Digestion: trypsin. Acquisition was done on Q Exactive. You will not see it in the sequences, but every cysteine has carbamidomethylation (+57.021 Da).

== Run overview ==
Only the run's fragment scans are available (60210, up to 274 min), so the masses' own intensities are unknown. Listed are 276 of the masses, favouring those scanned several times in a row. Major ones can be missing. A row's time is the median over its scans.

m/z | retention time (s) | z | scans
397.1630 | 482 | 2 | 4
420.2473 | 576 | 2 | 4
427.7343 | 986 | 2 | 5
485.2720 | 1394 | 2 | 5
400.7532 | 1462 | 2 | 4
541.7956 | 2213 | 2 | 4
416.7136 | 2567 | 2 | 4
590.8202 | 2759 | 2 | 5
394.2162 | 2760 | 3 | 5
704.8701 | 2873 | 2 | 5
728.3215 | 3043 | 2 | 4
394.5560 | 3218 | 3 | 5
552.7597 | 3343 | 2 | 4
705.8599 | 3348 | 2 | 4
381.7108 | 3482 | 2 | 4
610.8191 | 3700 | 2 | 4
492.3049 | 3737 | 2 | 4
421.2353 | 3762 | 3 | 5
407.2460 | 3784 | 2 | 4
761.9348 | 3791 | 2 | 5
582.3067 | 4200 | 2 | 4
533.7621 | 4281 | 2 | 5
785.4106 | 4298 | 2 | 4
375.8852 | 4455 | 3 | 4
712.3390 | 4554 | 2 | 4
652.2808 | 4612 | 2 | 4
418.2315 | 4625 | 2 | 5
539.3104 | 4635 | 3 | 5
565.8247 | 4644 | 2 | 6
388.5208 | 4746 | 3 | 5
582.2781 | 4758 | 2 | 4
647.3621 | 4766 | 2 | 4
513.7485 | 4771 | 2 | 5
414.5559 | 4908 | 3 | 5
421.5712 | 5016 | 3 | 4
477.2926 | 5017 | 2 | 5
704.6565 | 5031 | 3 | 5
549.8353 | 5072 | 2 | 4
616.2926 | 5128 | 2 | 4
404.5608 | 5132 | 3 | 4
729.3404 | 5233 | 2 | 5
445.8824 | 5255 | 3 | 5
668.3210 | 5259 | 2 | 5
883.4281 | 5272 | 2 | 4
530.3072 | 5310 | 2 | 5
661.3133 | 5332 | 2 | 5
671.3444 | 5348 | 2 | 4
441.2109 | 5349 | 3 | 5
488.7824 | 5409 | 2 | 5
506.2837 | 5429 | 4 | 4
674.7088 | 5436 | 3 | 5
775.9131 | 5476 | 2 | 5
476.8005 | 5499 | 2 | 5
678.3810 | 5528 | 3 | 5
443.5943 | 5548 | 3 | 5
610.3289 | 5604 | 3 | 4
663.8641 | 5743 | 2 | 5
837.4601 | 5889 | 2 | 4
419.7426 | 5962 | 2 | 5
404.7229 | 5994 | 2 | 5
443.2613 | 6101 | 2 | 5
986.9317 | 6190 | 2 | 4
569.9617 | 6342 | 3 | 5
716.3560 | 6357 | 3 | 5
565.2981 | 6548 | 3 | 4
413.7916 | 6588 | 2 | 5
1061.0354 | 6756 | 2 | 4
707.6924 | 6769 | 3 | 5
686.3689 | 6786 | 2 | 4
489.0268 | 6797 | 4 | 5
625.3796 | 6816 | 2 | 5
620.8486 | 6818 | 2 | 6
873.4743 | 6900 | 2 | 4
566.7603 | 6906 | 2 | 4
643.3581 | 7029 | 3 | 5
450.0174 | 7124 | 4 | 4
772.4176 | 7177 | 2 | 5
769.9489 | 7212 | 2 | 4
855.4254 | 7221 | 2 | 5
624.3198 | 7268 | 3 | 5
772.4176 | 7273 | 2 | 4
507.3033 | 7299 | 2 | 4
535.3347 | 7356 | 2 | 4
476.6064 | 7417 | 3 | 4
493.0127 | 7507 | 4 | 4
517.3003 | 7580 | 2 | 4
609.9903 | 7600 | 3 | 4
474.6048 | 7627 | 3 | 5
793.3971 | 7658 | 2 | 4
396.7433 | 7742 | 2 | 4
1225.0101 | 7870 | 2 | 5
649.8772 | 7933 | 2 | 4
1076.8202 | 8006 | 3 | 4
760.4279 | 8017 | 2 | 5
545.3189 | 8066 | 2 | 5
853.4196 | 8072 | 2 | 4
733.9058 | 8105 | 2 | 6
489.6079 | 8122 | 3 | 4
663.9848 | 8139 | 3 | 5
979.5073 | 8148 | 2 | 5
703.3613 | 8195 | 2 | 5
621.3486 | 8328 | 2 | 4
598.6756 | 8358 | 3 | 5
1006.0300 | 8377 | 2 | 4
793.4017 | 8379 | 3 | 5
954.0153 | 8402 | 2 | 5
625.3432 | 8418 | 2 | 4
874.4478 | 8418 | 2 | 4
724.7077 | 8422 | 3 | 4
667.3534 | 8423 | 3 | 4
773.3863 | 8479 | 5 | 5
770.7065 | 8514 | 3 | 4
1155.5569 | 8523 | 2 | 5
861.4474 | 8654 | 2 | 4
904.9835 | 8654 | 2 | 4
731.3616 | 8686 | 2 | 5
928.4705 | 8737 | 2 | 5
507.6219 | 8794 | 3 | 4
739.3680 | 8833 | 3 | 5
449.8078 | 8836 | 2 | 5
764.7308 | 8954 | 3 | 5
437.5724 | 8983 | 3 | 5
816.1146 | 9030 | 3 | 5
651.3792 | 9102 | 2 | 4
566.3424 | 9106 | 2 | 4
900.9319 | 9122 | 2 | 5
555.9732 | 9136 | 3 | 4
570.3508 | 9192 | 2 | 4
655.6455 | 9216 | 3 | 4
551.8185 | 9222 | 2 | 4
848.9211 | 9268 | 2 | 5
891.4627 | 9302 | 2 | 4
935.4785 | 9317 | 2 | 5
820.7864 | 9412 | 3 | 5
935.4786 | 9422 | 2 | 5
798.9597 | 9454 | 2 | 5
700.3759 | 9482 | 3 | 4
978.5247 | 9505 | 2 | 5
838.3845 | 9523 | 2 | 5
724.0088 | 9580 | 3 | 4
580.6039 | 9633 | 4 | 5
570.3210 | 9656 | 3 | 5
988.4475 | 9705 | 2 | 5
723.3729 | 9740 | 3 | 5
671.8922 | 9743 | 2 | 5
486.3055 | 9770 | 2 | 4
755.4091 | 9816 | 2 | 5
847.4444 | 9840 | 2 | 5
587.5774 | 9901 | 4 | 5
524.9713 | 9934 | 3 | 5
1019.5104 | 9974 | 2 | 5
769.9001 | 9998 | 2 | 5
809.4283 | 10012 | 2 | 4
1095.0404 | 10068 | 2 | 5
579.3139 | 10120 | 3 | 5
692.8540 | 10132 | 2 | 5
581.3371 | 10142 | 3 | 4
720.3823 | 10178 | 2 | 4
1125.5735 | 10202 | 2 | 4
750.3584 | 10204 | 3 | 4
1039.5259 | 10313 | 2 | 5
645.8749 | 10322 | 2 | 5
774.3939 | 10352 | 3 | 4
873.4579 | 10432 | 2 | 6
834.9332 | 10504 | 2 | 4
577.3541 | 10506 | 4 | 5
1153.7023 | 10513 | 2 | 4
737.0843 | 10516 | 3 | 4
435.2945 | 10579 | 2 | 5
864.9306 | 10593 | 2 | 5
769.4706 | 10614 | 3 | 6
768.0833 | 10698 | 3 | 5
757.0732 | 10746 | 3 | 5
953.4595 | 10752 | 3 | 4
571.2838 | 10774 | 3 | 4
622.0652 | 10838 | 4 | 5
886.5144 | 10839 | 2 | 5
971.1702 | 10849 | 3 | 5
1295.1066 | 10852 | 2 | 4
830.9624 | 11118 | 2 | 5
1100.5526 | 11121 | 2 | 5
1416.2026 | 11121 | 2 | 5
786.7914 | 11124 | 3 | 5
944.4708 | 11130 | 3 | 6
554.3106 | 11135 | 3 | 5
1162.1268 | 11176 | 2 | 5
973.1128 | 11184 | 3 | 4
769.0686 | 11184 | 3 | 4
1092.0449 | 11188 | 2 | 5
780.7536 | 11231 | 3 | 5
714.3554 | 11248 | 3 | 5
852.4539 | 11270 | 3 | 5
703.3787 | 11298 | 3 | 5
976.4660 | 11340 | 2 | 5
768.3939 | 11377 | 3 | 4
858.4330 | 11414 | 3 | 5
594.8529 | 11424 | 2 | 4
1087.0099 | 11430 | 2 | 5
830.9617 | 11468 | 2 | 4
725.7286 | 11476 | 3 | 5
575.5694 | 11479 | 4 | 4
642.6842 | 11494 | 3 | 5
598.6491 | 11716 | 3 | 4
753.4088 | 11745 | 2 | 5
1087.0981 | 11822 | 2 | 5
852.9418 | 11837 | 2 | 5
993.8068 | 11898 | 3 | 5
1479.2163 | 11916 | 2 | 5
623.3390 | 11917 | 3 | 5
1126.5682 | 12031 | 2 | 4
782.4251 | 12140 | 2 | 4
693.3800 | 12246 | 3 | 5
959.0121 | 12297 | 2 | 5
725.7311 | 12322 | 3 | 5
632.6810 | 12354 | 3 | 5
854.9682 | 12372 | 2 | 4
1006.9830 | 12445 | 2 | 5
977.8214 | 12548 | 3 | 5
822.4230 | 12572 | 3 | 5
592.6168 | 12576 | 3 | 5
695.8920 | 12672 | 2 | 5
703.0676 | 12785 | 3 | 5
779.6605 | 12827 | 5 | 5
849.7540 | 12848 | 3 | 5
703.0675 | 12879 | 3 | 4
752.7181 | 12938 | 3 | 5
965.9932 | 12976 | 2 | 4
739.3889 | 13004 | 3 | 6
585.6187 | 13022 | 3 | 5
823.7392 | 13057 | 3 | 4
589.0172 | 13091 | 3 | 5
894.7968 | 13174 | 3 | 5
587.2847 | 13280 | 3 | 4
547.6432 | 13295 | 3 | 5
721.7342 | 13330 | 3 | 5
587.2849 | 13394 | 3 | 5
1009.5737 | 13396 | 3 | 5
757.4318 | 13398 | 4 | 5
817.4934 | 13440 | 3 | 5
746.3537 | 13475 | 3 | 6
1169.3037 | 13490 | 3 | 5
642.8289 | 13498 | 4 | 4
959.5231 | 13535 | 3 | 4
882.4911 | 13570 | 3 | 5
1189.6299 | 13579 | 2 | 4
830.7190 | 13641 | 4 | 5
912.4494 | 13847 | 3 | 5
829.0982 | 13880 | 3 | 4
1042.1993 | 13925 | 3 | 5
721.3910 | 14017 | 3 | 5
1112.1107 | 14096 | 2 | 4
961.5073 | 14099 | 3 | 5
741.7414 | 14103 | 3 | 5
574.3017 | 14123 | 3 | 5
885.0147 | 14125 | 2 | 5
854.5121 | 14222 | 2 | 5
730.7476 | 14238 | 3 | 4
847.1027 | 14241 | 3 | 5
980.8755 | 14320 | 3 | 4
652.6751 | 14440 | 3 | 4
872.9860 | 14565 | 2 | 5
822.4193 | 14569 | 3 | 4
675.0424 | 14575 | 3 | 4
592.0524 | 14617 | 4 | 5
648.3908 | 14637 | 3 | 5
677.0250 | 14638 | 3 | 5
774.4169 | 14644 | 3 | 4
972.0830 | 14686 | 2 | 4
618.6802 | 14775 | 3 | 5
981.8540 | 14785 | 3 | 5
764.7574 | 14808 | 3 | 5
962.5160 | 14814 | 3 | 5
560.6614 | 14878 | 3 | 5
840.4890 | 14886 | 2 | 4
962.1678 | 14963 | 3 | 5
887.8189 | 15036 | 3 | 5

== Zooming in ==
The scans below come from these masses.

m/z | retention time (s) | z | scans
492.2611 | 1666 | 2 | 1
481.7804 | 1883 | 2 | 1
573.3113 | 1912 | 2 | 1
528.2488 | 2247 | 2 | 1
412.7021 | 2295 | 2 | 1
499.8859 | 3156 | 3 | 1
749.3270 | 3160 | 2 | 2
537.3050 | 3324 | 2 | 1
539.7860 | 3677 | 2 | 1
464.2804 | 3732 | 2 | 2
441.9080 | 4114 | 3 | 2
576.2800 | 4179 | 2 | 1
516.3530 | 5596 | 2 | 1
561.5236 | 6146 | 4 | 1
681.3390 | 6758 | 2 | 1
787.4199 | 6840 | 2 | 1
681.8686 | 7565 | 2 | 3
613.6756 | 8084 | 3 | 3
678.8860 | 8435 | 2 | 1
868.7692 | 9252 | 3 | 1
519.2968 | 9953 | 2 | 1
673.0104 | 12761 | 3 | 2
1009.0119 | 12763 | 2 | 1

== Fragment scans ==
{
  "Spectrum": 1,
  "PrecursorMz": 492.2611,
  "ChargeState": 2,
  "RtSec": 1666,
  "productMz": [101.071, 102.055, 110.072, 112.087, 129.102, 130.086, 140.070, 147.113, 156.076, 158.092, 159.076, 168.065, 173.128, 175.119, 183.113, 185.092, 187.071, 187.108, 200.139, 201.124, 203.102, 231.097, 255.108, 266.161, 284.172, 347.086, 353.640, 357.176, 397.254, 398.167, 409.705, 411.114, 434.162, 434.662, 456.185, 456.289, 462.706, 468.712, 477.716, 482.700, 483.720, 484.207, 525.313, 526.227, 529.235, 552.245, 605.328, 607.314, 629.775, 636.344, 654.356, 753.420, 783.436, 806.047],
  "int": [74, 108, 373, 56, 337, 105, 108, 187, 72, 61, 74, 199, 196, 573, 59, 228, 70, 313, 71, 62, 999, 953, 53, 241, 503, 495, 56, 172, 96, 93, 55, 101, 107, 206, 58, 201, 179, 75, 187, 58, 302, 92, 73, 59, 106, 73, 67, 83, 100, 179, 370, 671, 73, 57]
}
Peak identities: y1 +K = 147.113, y2 +H = 284.172, y3 +I = 397.254, y4 +Q = 525.313, y5 +E = 654.356, y6 +V = 753.420, b2 +TE = 231.097, y1-18 = 129.102, y1-17 = 130.086, y2-18 = 266.161, y5-18 = 636.344, a2 = 203.102, internal VEQ = 357.176, imm(Q) = 101.071, imm(E) = 102.055, imm(H) = 110.072
Possible peptides:
  TEVEQIHK | 50%
  TEVEQLHK | 50%
The sequence fits with Ile and with Leu.

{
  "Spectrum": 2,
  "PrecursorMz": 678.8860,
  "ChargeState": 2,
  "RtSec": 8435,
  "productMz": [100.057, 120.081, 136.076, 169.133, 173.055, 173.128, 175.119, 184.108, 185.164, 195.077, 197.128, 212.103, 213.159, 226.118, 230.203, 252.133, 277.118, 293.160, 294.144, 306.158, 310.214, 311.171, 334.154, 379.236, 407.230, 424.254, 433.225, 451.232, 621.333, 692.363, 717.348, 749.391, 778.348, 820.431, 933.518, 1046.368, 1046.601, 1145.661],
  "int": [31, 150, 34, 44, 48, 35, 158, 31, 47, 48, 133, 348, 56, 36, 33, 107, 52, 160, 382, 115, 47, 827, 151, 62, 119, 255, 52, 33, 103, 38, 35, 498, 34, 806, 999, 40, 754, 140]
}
Peak identities: nothing assigned
Possible peptides: unknown

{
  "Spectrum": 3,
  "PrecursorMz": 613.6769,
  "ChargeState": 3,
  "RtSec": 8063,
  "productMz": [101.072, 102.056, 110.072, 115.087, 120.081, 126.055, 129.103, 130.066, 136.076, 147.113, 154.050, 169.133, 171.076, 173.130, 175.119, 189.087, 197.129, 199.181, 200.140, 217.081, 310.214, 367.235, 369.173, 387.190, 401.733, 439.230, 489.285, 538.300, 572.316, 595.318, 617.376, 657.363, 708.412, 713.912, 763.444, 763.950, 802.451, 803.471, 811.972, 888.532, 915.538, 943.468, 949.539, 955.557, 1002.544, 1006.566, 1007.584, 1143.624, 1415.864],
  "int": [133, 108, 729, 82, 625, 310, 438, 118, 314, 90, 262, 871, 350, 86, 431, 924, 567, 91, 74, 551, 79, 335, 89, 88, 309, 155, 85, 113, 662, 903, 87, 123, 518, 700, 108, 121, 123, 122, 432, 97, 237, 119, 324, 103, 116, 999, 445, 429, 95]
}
Peak identities: y1 +R = 175.119, y3 +TY = 439.230, y4 +V = 538.300, y5 +G = 595.318, y9 = 949.539, y10 +G = 1006.566, y11 +H = 1143.624, y11(2+) = 572.316, y13(2+) +GL = 657.363, y14(2+) +I = 713.912, y15(2+) +V = 763.444, y16(2+) +P = 811.972, b2 +SE = 217.081, y7-18 = 803.471, a2 = 189.087, internal PV-28 = 169.133, internal PV = 197.129, internal PVI = 310.214, internal PVIG = 367.235, internal PVIGLH = 617.376, imm(E) = 102.056, imm(H) = 110.072, imm(Y) = 136.076, y15(2+)+i = 763.950
Possible peptides:
  SEPVIGLHGGALLGVTYR | 99%

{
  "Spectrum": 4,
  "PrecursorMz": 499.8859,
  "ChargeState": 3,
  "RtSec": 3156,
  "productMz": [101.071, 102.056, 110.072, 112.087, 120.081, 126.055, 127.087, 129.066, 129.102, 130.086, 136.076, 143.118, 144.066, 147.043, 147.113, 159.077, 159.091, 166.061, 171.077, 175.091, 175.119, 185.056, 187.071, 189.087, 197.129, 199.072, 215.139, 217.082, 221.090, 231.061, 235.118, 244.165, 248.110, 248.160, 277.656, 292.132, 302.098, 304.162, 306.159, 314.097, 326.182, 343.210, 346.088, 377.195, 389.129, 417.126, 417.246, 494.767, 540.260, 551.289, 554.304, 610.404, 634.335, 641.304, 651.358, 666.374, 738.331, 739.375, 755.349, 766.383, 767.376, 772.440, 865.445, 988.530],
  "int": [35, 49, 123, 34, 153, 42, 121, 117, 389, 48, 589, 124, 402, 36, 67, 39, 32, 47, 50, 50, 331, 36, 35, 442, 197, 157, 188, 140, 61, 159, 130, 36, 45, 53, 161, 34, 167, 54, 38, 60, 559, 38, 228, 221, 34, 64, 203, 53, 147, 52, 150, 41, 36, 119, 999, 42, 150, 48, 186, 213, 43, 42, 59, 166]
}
Peak identities: y1 +R = 175.119, y2 +E = 304.162, y3 +L = 417.246, y4 +H = 554.304, y4(2+) = 277.656, y5 +P = 651.358, y5(2+) = 326.182, y6 +D = 766.383, y7 +V = 865.445, b2 +DT = 217.082, y5-17 = 634.335, b2-18 = 199.072, b3-18 = 314.097, a2 = 189.087, internal DA-28 = 159.077, internal DA = 187.071, internal DD = 231.061, internal PH = 235.118, internal DDA = 302.098, internal DDD = 346.088, internal DDDA = 417.126, imm(E) = 102.056, imm(H) = 110.072, imm(R-17) = 112.087
Possible peptides:
  DTDDDAVDPHLER | 99%

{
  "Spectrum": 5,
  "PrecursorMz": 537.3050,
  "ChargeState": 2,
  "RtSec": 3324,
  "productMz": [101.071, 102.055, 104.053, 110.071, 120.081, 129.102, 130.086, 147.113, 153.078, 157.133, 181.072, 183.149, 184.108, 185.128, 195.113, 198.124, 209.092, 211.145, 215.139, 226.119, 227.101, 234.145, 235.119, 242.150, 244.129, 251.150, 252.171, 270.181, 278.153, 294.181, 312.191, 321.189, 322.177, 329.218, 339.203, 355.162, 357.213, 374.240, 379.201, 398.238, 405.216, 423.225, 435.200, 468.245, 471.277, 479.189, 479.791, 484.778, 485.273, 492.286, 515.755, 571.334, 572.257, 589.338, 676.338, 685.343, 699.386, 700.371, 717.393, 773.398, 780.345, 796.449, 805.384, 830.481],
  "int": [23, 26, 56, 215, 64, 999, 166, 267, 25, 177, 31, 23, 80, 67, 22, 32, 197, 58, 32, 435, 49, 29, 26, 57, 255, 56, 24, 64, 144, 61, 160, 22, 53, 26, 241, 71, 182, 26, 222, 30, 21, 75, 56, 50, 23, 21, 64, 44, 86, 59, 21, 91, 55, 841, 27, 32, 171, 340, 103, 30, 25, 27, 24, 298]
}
Peak identities: y1 +K = 147.113, y2 +M = 278.153, y3 +T = 379.201, y4 +L = 492.286, y5 +P = 589.338, y6 +Q = 717.393, y7 +L = 830.481, y8(2+) +K = 479.791, b2 +DK = 244.129, b3 +L = 357.213, b4 +Q = 485.273, b7 +PLT = 796.449, y1-18 = 129.102, y1-17 = 130.086, y6-18 = 699.386, y6-17 = 700.371, y8-17(2+) = 471.277, b2-18 = 226.119, b2-17 = 227.101, b3-18 = 339.203, b4-17 = 468.245, a3 = 329.218, internal PL-28 = 183.149, internal PL = 211.145, internal LT = 215.139, internal LQ = 242.150, internal PLT-18 = 294.181, internal PLT = 312.191, imm(Q) = 101.071, imm(M) = 104.053
Possible peptides:
  DKLQPLTMK | 99%

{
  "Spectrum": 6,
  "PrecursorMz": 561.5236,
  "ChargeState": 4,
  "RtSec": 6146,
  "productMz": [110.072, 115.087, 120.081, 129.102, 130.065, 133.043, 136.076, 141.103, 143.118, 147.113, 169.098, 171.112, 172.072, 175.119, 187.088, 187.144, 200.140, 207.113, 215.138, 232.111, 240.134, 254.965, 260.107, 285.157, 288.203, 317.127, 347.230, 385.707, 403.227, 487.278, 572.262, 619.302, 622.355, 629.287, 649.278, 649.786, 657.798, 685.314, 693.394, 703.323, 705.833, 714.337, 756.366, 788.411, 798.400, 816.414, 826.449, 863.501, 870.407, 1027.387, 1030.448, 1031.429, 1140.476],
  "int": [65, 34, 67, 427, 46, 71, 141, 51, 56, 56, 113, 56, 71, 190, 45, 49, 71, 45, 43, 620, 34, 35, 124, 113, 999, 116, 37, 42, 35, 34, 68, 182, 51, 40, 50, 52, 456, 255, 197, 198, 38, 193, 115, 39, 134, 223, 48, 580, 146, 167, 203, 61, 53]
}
Peak identities: y1 +R = 175.119, y2 +I = 288.203, y3 +D = 403.227, y5 +SE = 619.302, y6 +H = 756.366, y7 +N = 870.407, y8 +C = 1030.448, y9(2+) +L = 572.262, y10(2+) +N = 629.287, y11(2+) +G = 657.798, y12(2+) +L = 714.337, b2 +AK = 200.140, b7 = 703.323, b8 +I = 816.414, y11-17(2+) = 649.278, y12-17(2+) = 705.833, b7-18 = 685.314, b8-18 = 798.400, a8 = 788.411, internal LG-28 = 143.118, internal LG = 171.112, internal GN = 172.072, internal TI-28 = 187.144, internal TI = 215.138, internal LGN = 285.157, imm(H) = 110.072, imm(C(cam)) = 133.043, y11-17(2+)+i = 649.786
Possible peptides:
  AKEDSATILGNLCNHSEDIR | 99%

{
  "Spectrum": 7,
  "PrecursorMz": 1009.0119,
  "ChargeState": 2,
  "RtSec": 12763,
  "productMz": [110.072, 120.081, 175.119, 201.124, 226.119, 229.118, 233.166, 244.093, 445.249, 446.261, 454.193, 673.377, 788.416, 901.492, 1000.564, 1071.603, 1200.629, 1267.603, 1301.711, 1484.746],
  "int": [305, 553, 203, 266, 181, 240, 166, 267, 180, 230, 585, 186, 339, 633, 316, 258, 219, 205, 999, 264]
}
Peak identities: nothing assigned
Possible peptides: not identified

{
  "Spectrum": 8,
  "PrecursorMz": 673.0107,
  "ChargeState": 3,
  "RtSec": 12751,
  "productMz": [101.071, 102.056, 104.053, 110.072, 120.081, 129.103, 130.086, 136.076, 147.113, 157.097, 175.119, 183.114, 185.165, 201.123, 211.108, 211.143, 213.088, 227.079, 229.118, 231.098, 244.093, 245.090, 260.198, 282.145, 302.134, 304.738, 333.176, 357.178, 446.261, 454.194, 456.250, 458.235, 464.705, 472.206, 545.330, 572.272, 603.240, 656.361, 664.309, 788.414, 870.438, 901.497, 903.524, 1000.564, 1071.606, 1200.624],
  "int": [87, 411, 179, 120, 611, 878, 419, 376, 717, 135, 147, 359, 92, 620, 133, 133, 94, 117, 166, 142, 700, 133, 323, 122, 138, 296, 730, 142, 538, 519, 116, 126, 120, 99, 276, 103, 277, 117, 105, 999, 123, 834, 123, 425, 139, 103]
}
Peak identities: nothing assigned
Possible peptides: unknown

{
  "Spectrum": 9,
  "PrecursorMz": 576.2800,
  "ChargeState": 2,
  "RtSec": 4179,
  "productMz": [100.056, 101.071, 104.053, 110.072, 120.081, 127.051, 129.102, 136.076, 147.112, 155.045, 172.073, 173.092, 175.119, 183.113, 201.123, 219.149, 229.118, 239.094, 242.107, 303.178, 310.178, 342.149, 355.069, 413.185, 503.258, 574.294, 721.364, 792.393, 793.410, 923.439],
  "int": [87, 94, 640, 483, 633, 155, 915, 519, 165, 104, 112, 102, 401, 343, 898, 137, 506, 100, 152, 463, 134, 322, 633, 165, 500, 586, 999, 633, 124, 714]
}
Peak identities: y1 +R = 175.119, y2 +Q = 303.178, y4 +AE = 503.258, y5 +A = 574.294, y6 +F = 721.364, y7 +A = 792.393, y8 +M = 923.439, b2 +EV = 229.118, b3-18 = 342.149, b4-18 = 413.185, a2 = 201.123, imm(Q) = 101.071, imm(M) = 104.053, imm(F) = 120.081
Possible peptides:
  EVMAFAAEQR | 99%

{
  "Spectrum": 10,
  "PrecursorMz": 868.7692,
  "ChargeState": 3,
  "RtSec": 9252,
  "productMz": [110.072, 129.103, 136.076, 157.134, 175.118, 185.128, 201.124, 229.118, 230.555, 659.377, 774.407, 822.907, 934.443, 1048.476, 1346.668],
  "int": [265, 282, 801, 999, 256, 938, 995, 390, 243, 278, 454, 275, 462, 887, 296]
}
Peak identities: y1 +R = 175.118, y6 = 659.377, y7 +D = 774.407, y8 +C = 934.443, y9 +N = 1048.476, b2 +AI = 185.128, b13 = 1346.668, a2 = 157.134, imm(H) = 110.072
Possible peptides:
  AIIALMAHPEPDSPLNCDSGNLLR | 90%

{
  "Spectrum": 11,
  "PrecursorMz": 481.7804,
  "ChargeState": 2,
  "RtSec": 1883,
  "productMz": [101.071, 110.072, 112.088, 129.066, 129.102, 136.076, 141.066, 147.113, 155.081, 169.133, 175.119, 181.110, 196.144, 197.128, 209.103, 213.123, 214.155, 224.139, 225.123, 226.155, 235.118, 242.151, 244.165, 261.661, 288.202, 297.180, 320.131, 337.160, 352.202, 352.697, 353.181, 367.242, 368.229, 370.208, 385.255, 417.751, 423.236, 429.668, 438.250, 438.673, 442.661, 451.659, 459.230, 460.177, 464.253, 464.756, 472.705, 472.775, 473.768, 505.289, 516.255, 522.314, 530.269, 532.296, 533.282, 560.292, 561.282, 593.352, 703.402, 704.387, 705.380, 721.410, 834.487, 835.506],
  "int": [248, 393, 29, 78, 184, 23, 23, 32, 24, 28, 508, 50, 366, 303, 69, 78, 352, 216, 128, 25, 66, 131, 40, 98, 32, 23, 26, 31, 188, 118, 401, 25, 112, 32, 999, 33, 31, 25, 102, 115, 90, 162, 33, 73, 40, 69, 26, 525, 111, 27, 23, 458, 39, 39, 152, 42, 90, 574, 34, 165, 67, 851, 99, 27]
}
Peak identities: y1 +R = 175.119, y2 +L = 288.202, y3 +P = 385.255, y4 +H = 522.314, y4(2+) = 261.661, y5 +A = 593.352, y5(2+) = 297.180, y6 +Q = 721.410, y7 +L = 834.487, y7(2+) = 417.751, b2 +QL = 242.151, b3 +Q = 370.208, y3-18 = 367.242, y3-17 = 368.229, y4-17 = 505.289, y6-17 = 704.387, y6-17(2+) = 352.697, b2-18 = 224.139, b2-17 = 225.123, b3-18 = 352.202, b3-17 = 353.181, b4-18 = 423.236, b5-18 = 560.292, b5-17 = 561.282, a1 = 101.071, a2 = 214.155, precursor-18(2+) = 472.775, internal AH-28 = 181.110, internal AH = 209.103, internal HP = 235.118, internal QAH = 337.160, imm(H) = 110.072, imm(R-17) = 112.088
Possible peptides:
  QLQAHPLR | 99%

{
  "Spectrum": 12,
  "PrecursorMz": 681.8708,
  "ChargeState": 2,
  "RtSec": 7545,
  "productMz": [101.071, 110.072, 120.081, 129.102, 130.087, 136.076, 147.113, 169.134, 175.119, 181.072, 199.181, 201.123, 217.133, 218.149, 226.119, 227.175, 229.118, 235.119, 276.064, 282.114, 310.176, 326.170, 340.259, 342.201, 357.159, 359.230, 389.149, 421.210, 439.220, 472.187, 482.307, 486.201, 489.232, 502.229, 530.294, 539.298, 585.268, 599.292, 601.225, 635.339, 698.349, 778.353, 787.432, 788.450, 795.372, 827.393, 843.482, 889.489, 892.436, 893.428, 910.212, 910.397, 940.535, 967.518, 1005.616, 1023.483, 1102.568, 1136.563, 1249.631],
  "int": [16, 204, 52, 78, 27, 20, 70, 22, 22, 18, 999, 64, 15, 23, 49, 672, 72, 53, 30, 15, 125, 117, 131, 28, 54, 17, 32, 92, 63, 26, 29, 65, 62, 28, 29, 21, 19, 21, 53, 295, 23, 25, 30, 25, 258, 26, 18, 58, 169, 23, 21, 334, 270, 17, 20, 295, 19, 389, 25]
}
Peak identities: y1 +K = 147.113, y2 +Y = 310.176, y3 +E = 439.220, y5 +PV = 635.339, y6 +C = 795.372, y7 +D = 910.397, y8 +L = 1023.483, y9 +L = 1136.563, b2 +II = 227.175, b3 +L = 340.259, y1-18 = 129.102, y1-17 = 130.087, y3-18 = 421.210, a2 = 199.181, internal LD-28 = 201.123, internal LD = 229.118, internal DC = 276.064, internal PVE = 326.170, internal LLD = 342.201, internal CPV = 357.159, internal LDC = 389.149, internal DCPV = 472.187, internal LDCP = 486.201, internal PVEY = 489.232, internal LLDC = 502.229, imm(Y) = 136.076
Possible peptides:
  IILLDCPVEYK | 99%

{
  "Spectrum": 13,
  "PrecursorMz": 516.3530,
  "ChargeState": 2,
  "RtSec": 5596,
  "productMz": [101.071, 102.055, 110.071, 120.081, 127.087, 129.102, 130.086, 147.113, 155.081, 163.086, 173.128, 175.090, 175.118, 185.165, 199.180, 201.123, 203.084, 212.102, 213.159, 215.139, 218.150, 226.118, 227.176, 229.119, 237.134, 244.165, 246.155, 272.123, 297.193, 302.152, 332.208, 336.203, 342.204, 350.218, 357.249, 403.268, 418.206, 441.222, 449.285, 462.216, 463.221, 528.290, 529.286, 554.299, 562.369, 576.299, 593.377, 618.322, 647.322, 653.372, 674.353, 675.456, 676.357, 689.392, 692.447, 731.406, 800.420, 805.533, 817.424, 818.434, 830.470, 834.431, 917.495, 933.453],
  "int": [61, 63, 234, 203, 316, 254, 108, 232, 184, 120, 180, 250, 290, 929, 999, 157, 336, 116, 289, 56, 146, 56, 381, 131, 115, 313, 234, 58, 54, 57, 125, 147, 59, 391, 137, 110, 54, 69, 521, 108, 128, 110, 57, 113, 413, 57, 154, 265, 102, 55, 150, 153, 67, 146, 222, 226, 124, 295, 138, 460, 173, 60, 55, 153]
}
Peak identities: y1 +K = 147.113, y2 +P = 244.165, y3 +L = 357.249, y5 +HV = 593.377, y5(2+) = 297.193, y6 +V = 692.447, y7 +L = 805.533, y7(2+) = 403.268, b2 +II = 227.176, b6 = 675.456, y1-18 = 129.102, y1-17 = 130.086, a2 = 199.180, internal VHV = 336.203, internal LVH = 350.218, internal LVHV = 449.285, imm(H) = 110.071
Possible peptides:
  IILVHVLPK | 99%
Probable second peptide in the scan: AMVLSLGDAR (2+), giving y1 = 175.118, b2 = 203.084, y2 = 246.155, b3 = 302.152, y4 = 418.206, y6 = 618.322, y7 = 731.406, y8 = 830.470

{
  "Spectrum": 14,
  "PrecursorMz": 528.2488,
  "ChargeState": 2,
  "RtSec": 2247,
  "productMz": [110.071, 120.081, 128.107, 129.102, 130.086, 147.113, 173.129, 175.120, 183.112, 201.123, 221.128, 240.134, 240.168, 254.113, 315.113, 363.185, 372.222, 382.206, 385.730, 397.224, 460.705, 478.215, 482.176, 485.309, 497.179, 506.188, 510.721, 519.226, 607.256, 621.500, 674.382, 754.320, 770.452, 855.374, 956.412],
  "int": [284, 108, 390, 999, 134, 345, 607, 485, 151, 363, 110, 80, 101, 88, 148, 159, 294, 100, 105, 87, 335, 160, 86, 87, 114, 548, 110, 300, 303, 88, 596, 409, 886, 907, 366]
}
Peak identities: y1 +K = 147.113, y3 +SE = 363.185, y4 +D = 478.215, y5 +E = 607.256, y6 +F = 754.320, y7 +T = 855.374, y8 +T = 956.412, b2 +VT = 201.123, y1-18 = 129.102, y1-17 = 130.086, b2-18 = 183.112, a2 = 173.129, imm(F) = 120.081
Possible peptides:
  VTTFEDSEK | 99%

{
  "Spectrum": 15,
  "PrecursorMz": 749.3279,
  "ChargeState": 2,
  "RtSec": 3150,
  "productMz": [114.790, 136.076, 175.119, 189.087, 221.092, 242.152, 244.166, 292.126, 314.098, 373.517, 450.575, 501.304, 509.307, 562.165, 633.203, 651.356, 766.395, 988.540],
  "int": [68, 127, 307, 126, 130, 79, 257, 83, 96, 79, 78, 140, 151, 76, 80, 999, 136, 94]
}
Same neutral mass as scan 4, in a different charge state and at about the same time. Shared peaks include scan 4's y1, y5 and y6.
Peak identities: y1 +R = 175.119, y5 = 651.356, y6 +D = 766.395, b5 = 562.165, b6 +A = 633.203, b3-18 = 314.098, a2 = 189.087
Possible peptides:
  DTDDDAVDPHLER | 90%

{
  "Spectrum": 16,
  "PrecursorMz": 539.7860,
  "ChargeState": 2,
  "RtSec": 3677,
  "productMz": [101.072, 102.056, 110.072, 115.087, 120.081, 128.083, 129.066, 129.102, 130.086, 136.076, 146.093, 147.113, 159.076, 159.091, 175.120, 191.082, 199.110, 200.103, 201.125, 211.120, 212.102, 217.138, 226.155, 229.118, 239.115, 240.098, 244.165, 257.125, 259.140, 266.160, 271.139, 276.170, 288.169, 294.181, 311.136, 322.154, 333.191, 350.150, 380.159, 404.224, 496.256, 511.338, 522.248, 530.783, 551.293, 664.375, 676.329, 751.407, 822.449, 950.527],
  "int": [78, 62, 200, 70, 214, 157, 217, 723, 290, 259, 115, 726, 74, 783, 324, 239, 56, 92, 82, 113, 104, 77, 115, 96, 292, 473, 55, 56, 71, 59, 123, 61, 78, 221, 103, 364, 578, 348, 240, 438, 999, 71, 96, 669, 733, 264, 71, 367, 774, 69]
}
Peak identities: y1 +R = 175.120, y2 +T = 276.170, y4 +GA = 404.224, y5 +F = 551.293, y6 +L = 664.375, y7 +S = 751.407, y8 +A = 822.449, b2 +QQ = 257.125, y2-17 = 259.140, b2-18 = 239.115, b2-17 = 240.098, b3-17 = 311.136, a1 = 101.072, precursor-18(2+) = 530.783, imm(F) = 120.081
Possible peptides:
  QQASLFGATR | 99%

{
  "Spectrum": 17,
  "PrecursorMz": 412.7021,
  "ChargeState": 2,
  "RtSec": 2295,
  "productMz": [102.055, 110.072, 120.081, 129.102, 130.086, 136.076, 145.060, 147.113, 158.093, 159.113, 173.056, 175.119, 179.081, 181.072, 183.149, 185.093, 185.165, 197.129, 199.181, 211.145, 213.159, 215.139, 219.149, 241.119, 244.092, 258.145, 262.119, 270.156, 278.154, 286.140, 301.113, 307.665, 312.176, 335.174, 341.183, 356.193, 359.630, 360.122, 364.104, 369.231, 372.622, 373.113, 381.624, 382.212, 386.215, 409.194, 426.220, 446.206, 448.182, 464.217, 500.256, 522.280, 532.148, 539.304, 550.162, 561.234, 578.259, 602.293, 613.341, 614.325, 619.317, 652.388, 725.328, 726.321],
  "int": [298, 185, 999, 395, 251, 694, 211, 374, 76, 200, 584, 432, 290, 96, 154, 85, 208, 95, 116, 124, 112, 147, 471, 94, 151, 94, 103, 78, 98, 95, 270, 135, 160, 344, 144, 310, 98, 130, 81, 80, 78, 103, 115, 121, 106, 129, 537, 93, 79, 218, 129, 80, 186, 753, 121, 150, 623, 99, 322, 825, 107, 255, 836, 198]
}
Peak identities: y1 +K = 147.113, y2 +M = 278.154, y3 +G = 335.174, y4 +E = 464.217, y5 +N = 578.259, y6 +F = 725.328, y1-18 = 129.102, y1-17 = 130.086, y4-18 = 446.206, y5-17 = 561.234, a2 = 219.149, internal NEG = 301.113, internal FNEG = 448.182, imm(E) = 102.055, imm(F) = 120.081
Possible peptides:
  VFNEGMK | 99%

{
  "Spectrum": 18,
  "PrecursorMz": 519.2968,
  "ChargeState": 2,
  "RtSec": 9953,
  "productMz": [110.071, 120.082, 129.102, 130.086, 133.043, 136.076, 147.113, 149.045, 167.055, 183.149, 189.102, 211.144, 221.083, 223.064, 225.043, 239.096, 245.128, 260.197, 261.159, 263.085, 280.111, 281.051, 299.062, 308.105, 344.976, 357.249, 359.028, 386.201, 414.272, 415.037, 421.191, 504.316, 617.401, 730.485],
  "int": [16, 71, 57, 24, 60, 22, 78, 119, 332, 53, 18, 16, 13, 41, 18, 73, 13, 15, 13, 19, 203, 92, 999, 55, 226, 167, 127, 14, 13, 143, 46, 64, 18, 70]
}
Peak identities: y1 +K = 147.113, y2 +I = 260.197, y3 +P = 357.249, y4 +F = 504.316, y5 +I = 617.401, y6 +L = 730.485, b2 +CF = 308.105, b3 +L = 421.191, y1-18 = 129.102, y1-17 = 130.086, a1 = 133.043, a2 = 280.111, imm(F) = 120.082
Possible peptides:
  CFLIFPIK | 99%

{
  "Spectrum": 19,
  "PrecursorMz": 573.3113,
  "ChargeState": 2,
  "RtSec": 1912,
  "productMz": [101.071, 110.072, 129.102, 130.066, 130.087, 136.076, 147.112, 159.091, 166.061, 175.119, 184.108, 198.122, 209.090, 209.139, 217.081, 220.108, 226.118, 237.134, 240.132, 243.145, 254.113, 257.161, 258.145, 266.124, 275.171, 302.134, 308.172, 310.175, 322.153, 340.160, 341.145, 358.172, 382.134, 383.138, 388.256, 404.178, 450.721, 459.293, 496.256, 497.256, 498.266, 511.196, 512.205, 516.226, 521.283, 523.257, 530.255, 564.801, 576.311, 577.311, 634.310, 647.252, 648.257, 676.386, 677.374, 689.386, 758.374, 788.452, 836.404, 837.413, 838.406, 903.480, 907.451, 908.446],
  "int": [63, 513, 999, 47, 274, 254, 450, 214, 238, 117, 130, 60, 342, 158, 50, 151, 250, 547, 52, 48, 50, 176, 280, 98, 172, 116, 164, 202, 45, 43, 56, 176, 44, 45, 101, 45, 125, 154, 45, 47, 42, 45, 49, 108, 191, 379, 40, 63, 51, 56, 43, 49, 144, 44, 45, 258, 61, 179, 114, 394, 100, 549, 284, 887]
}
Peak identities: y1 +K = 147.112, y2 +Q = 275.171, y3 +I = 388.256, y4 +A = 459.293, y6 +TE = 689.386, y7 +V = 788.452, y8 +D = 903.480, b2 +NK = 243.145, b3 +D = 358.172, b7 = 758.374, y1-18 = 129.102, y1-17 = 130.087, y2-18 = 257.161, y2-17 = 258.145, b2-17 = 226.118, b3-18 = 340.160, b3-17 = 341.145, precursor-17(2+) = 564.801, internal TEA = 302.134, imm(Q) = 101.071
Possible peptides:
  NKDVTEAIQK | 99%

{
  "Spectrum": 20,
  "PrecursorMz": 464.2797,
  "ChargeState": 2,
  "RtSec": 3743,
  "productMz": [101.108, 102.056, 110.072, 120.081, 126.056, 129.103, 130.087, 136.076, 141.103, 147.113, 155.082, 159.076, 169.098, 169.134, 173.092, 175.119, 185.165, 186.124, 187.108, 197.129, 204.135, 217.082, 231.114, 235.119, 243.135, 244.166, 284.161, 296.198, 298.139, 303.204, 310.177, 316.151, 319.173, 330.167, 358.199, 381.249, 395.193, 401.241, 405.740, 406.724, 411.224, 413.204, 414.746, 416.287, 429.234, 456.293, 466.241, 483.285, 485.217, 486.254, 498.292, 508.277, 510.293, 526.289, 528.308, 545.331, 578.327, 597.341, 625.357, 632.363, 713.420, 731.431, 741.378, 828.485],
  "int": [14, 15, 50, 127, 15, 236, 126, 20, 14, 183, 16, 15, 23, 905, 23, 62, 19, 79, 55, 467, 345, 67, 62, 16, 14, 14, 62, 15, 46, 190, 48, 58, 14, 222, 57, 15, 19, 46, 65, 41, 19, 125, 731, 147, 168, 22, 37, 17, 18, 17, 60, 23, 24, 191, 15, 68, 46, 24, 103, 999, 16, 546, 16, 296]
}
Peak identities: y1 +K = 147.113, y2 +G = 204.135, y3 +V = 303.204, y4 +L = 416.287, y5 +E = 545.331, y6 +S = 632.363, y7 +V = 731.431, y8 +P = 828.485, y8(2+) = 414.746, b2 +VP = 197.129, b3 +V = 296.198, b6 +SEL = 625.357, y1-18 = 129.103, y1-17 = 130.087, y2-18 = 186.124, y2-17 = 187.108, y5-17 = 528.308, y7-18 = 713.420, y8-18(2+) = 405.740, a2 = 169.134, internal SE = 217.082, internal EL = 243.135, internal PVS = 284.161, internal VSE-18 = 298.139, internal VSE = 316.151, internal SEL = 330.167, internal PVSE = 413.204, internal VSEL = 429.234, internal PVSEL = 526.289, imm(K) = 101.108, imm(E) = 102.056
Possible peptides:
  VPVSELVGK | 99%

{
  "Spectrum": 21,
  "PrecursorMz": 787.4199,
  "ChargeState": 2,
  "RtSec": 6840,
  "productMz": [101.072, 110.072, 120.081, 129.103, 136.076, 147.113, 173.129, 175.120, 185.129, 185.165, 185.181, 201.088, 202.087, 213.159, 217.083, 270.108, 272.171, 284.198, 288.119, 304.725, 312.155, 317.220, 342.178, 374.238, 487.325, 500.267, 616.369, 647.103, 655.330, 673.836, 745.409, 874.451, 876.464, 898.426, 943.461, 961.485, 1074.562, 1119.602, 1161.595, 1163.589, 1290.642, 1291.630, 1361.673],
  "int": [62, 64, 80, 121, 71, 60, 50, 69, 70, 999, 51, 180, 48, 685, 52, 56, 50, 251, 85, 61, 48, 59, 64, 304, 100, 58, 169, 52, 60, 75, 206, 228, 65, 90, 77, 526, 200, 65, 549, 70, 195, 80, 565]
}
Peak identities: y1 +K = 147.113, y3 +GL = 317.220, y4 +G = 374.238, y5 +I = 487.325, y6 +E = 616.369, y7 +E = 745.409, y8 +E = 874.451, y9 +S = 961.485, y10 +L = 1074.562, y11 +S = 1161.595, y12 +E = 1290.642, y13 +A = 1361.673, b2 +VI = 213.159, b3 +A = 284.198, b5 +ES = 500.267, y1-18 = 129.103, y9-18 = 943.461, a2 = 185.165, internal IA = 185.129, internal AE = 201.088, internal ES = 217.083, internal AES-18 = 270.108, internal AES = 288.119
Possible peptides:
  VIAESLSEEEIGGLK | 99%

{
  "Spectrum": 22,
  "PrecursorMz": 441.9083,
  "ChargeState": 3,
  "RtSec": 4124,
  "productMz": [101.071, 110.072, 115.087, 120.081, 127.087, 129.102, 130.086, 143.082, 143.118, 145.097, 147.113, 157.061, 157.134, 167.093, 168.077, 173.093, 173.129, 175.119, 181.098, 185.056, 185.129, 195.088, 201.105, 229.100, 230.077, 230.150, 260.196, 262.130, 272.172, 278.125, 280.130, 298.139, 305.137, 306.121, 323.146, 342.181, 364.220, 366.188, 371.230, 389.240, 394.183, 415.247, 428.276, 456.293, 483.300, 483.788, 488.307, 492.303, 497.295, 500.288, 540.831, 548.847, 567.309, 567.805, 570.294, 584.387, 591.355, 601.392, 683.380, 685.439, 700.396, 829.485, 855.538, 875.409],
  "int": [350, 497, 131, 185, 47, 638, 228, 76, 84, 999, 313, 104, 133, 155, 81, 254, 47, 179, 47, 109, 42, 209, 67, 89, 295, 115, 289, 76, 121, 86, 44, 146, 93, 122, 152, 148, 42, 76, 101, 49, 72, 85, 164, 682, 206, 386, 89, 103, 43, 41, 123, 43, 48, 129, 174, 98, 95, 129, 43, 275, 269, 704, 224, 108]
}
Peak identities: y1 +K = 147.113, y2 +L = 260.196, y3 +E = 389.240, y4 +V = 488.307, y5 +L = 601.392, y7 +PM = 829.485, y7(2+) = 415.247, b2 +TA = 173.093, y1-18 = 129.102, y1-17 = 130.086, y3-18 = 371.230, y10-18(2+) = 567.309, y10-17(2+) = 567.805, a2 = 145.097, internal QGH = 323.146, internal AQGH = 394.183, internal PMLVE = 570.294, internal PMLVEL = 683.380, imm(Q) = 101.071, imm(H) = 110.072
Possible peptides:
  TAQGHPMLVELK | 99%

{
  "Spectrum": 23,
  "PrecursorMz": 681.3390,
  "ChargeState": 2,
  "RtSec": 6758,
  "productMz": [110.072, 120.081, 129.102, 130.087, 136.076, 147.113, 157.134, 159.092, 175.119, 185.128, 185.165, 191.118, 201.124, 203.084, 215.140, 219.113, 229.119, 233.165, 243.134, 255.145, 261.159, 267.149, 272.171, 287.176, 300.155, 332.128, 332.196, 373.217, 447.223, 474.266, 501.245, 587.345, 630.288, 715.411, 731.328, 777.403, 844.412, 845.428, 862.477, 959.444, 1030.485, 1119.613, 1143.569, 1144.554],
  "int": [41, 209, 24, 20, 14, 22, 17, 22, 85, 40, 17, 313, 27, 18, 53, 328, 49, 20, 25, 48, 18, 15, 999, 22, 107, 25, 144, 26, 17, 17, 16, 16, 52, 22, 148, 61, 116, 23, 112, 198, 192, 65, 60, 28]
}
Peak identities: y1 +R = 175.119, y2 +P = 272.171, y4 +ND = 501.245, y5 +E = 630.288, y6 +T = 731.328, y7 +L = 844.412, y8 +D = 959.444, y9 +A = 1030.485, y10 +L = 1143.569, b2 +AF = 219.113, b3 +L = 332.196, y2-17 = 255.145, a2 = 191.118, internal LA-28 = 157.134, internal LA = 185.128, internal DL-28 = 201.124, internal LT = 215.140, internal DL = 229.119, internal FL-28 = 233.165, internal FL = 261.159, internal LAD = 300.155, internal FLAD = 447.223, imm(F) = 120.081
Possible peptides:
  AFLADLTENDPR | 99%

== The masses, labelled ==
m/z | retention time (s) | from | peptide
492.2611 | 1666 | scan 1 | TEVEQIHK (I or L uncertain)
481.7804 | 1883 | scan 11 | QLQAHPLR
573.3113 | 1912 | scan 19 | NKDVTEAIQK
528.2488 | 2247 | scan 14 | VTTFEDSEK
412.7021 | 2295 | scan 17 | VFNEGMK
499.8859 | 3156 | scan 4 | DTDDDAVDPHLER
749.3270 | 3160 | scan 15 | DTDDDAVDPHLER
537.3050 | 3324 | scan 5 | DKLQPLTMK
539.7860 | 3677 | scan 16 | QQASLFGATR
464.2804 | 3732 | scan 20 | VPVSELVGK
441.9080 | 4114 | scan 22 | TAQGHPMLVELK
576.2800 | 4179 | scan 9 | EVMAFAAEQR
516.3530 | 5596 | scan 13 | IILVHVLPK
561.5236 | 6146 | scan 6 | AKEDSATILGNLCNHSEDIR
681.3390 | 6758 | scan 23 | AFLADLTENDPR
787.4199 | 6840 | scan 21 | VIAESLSEEEIGGLK
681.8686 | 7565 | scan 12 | IILLDCPVEYK
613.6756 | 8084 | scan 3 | SEPVIGLHGGALLGVTYR
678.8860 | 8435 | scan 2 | no label
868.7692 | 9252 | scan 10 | AIIALMAHPEPDSPLNCDSGNLLR
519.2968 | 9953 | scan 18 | CFLIFPIK
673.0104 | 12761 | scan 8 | no label
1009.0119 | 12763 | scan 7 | no label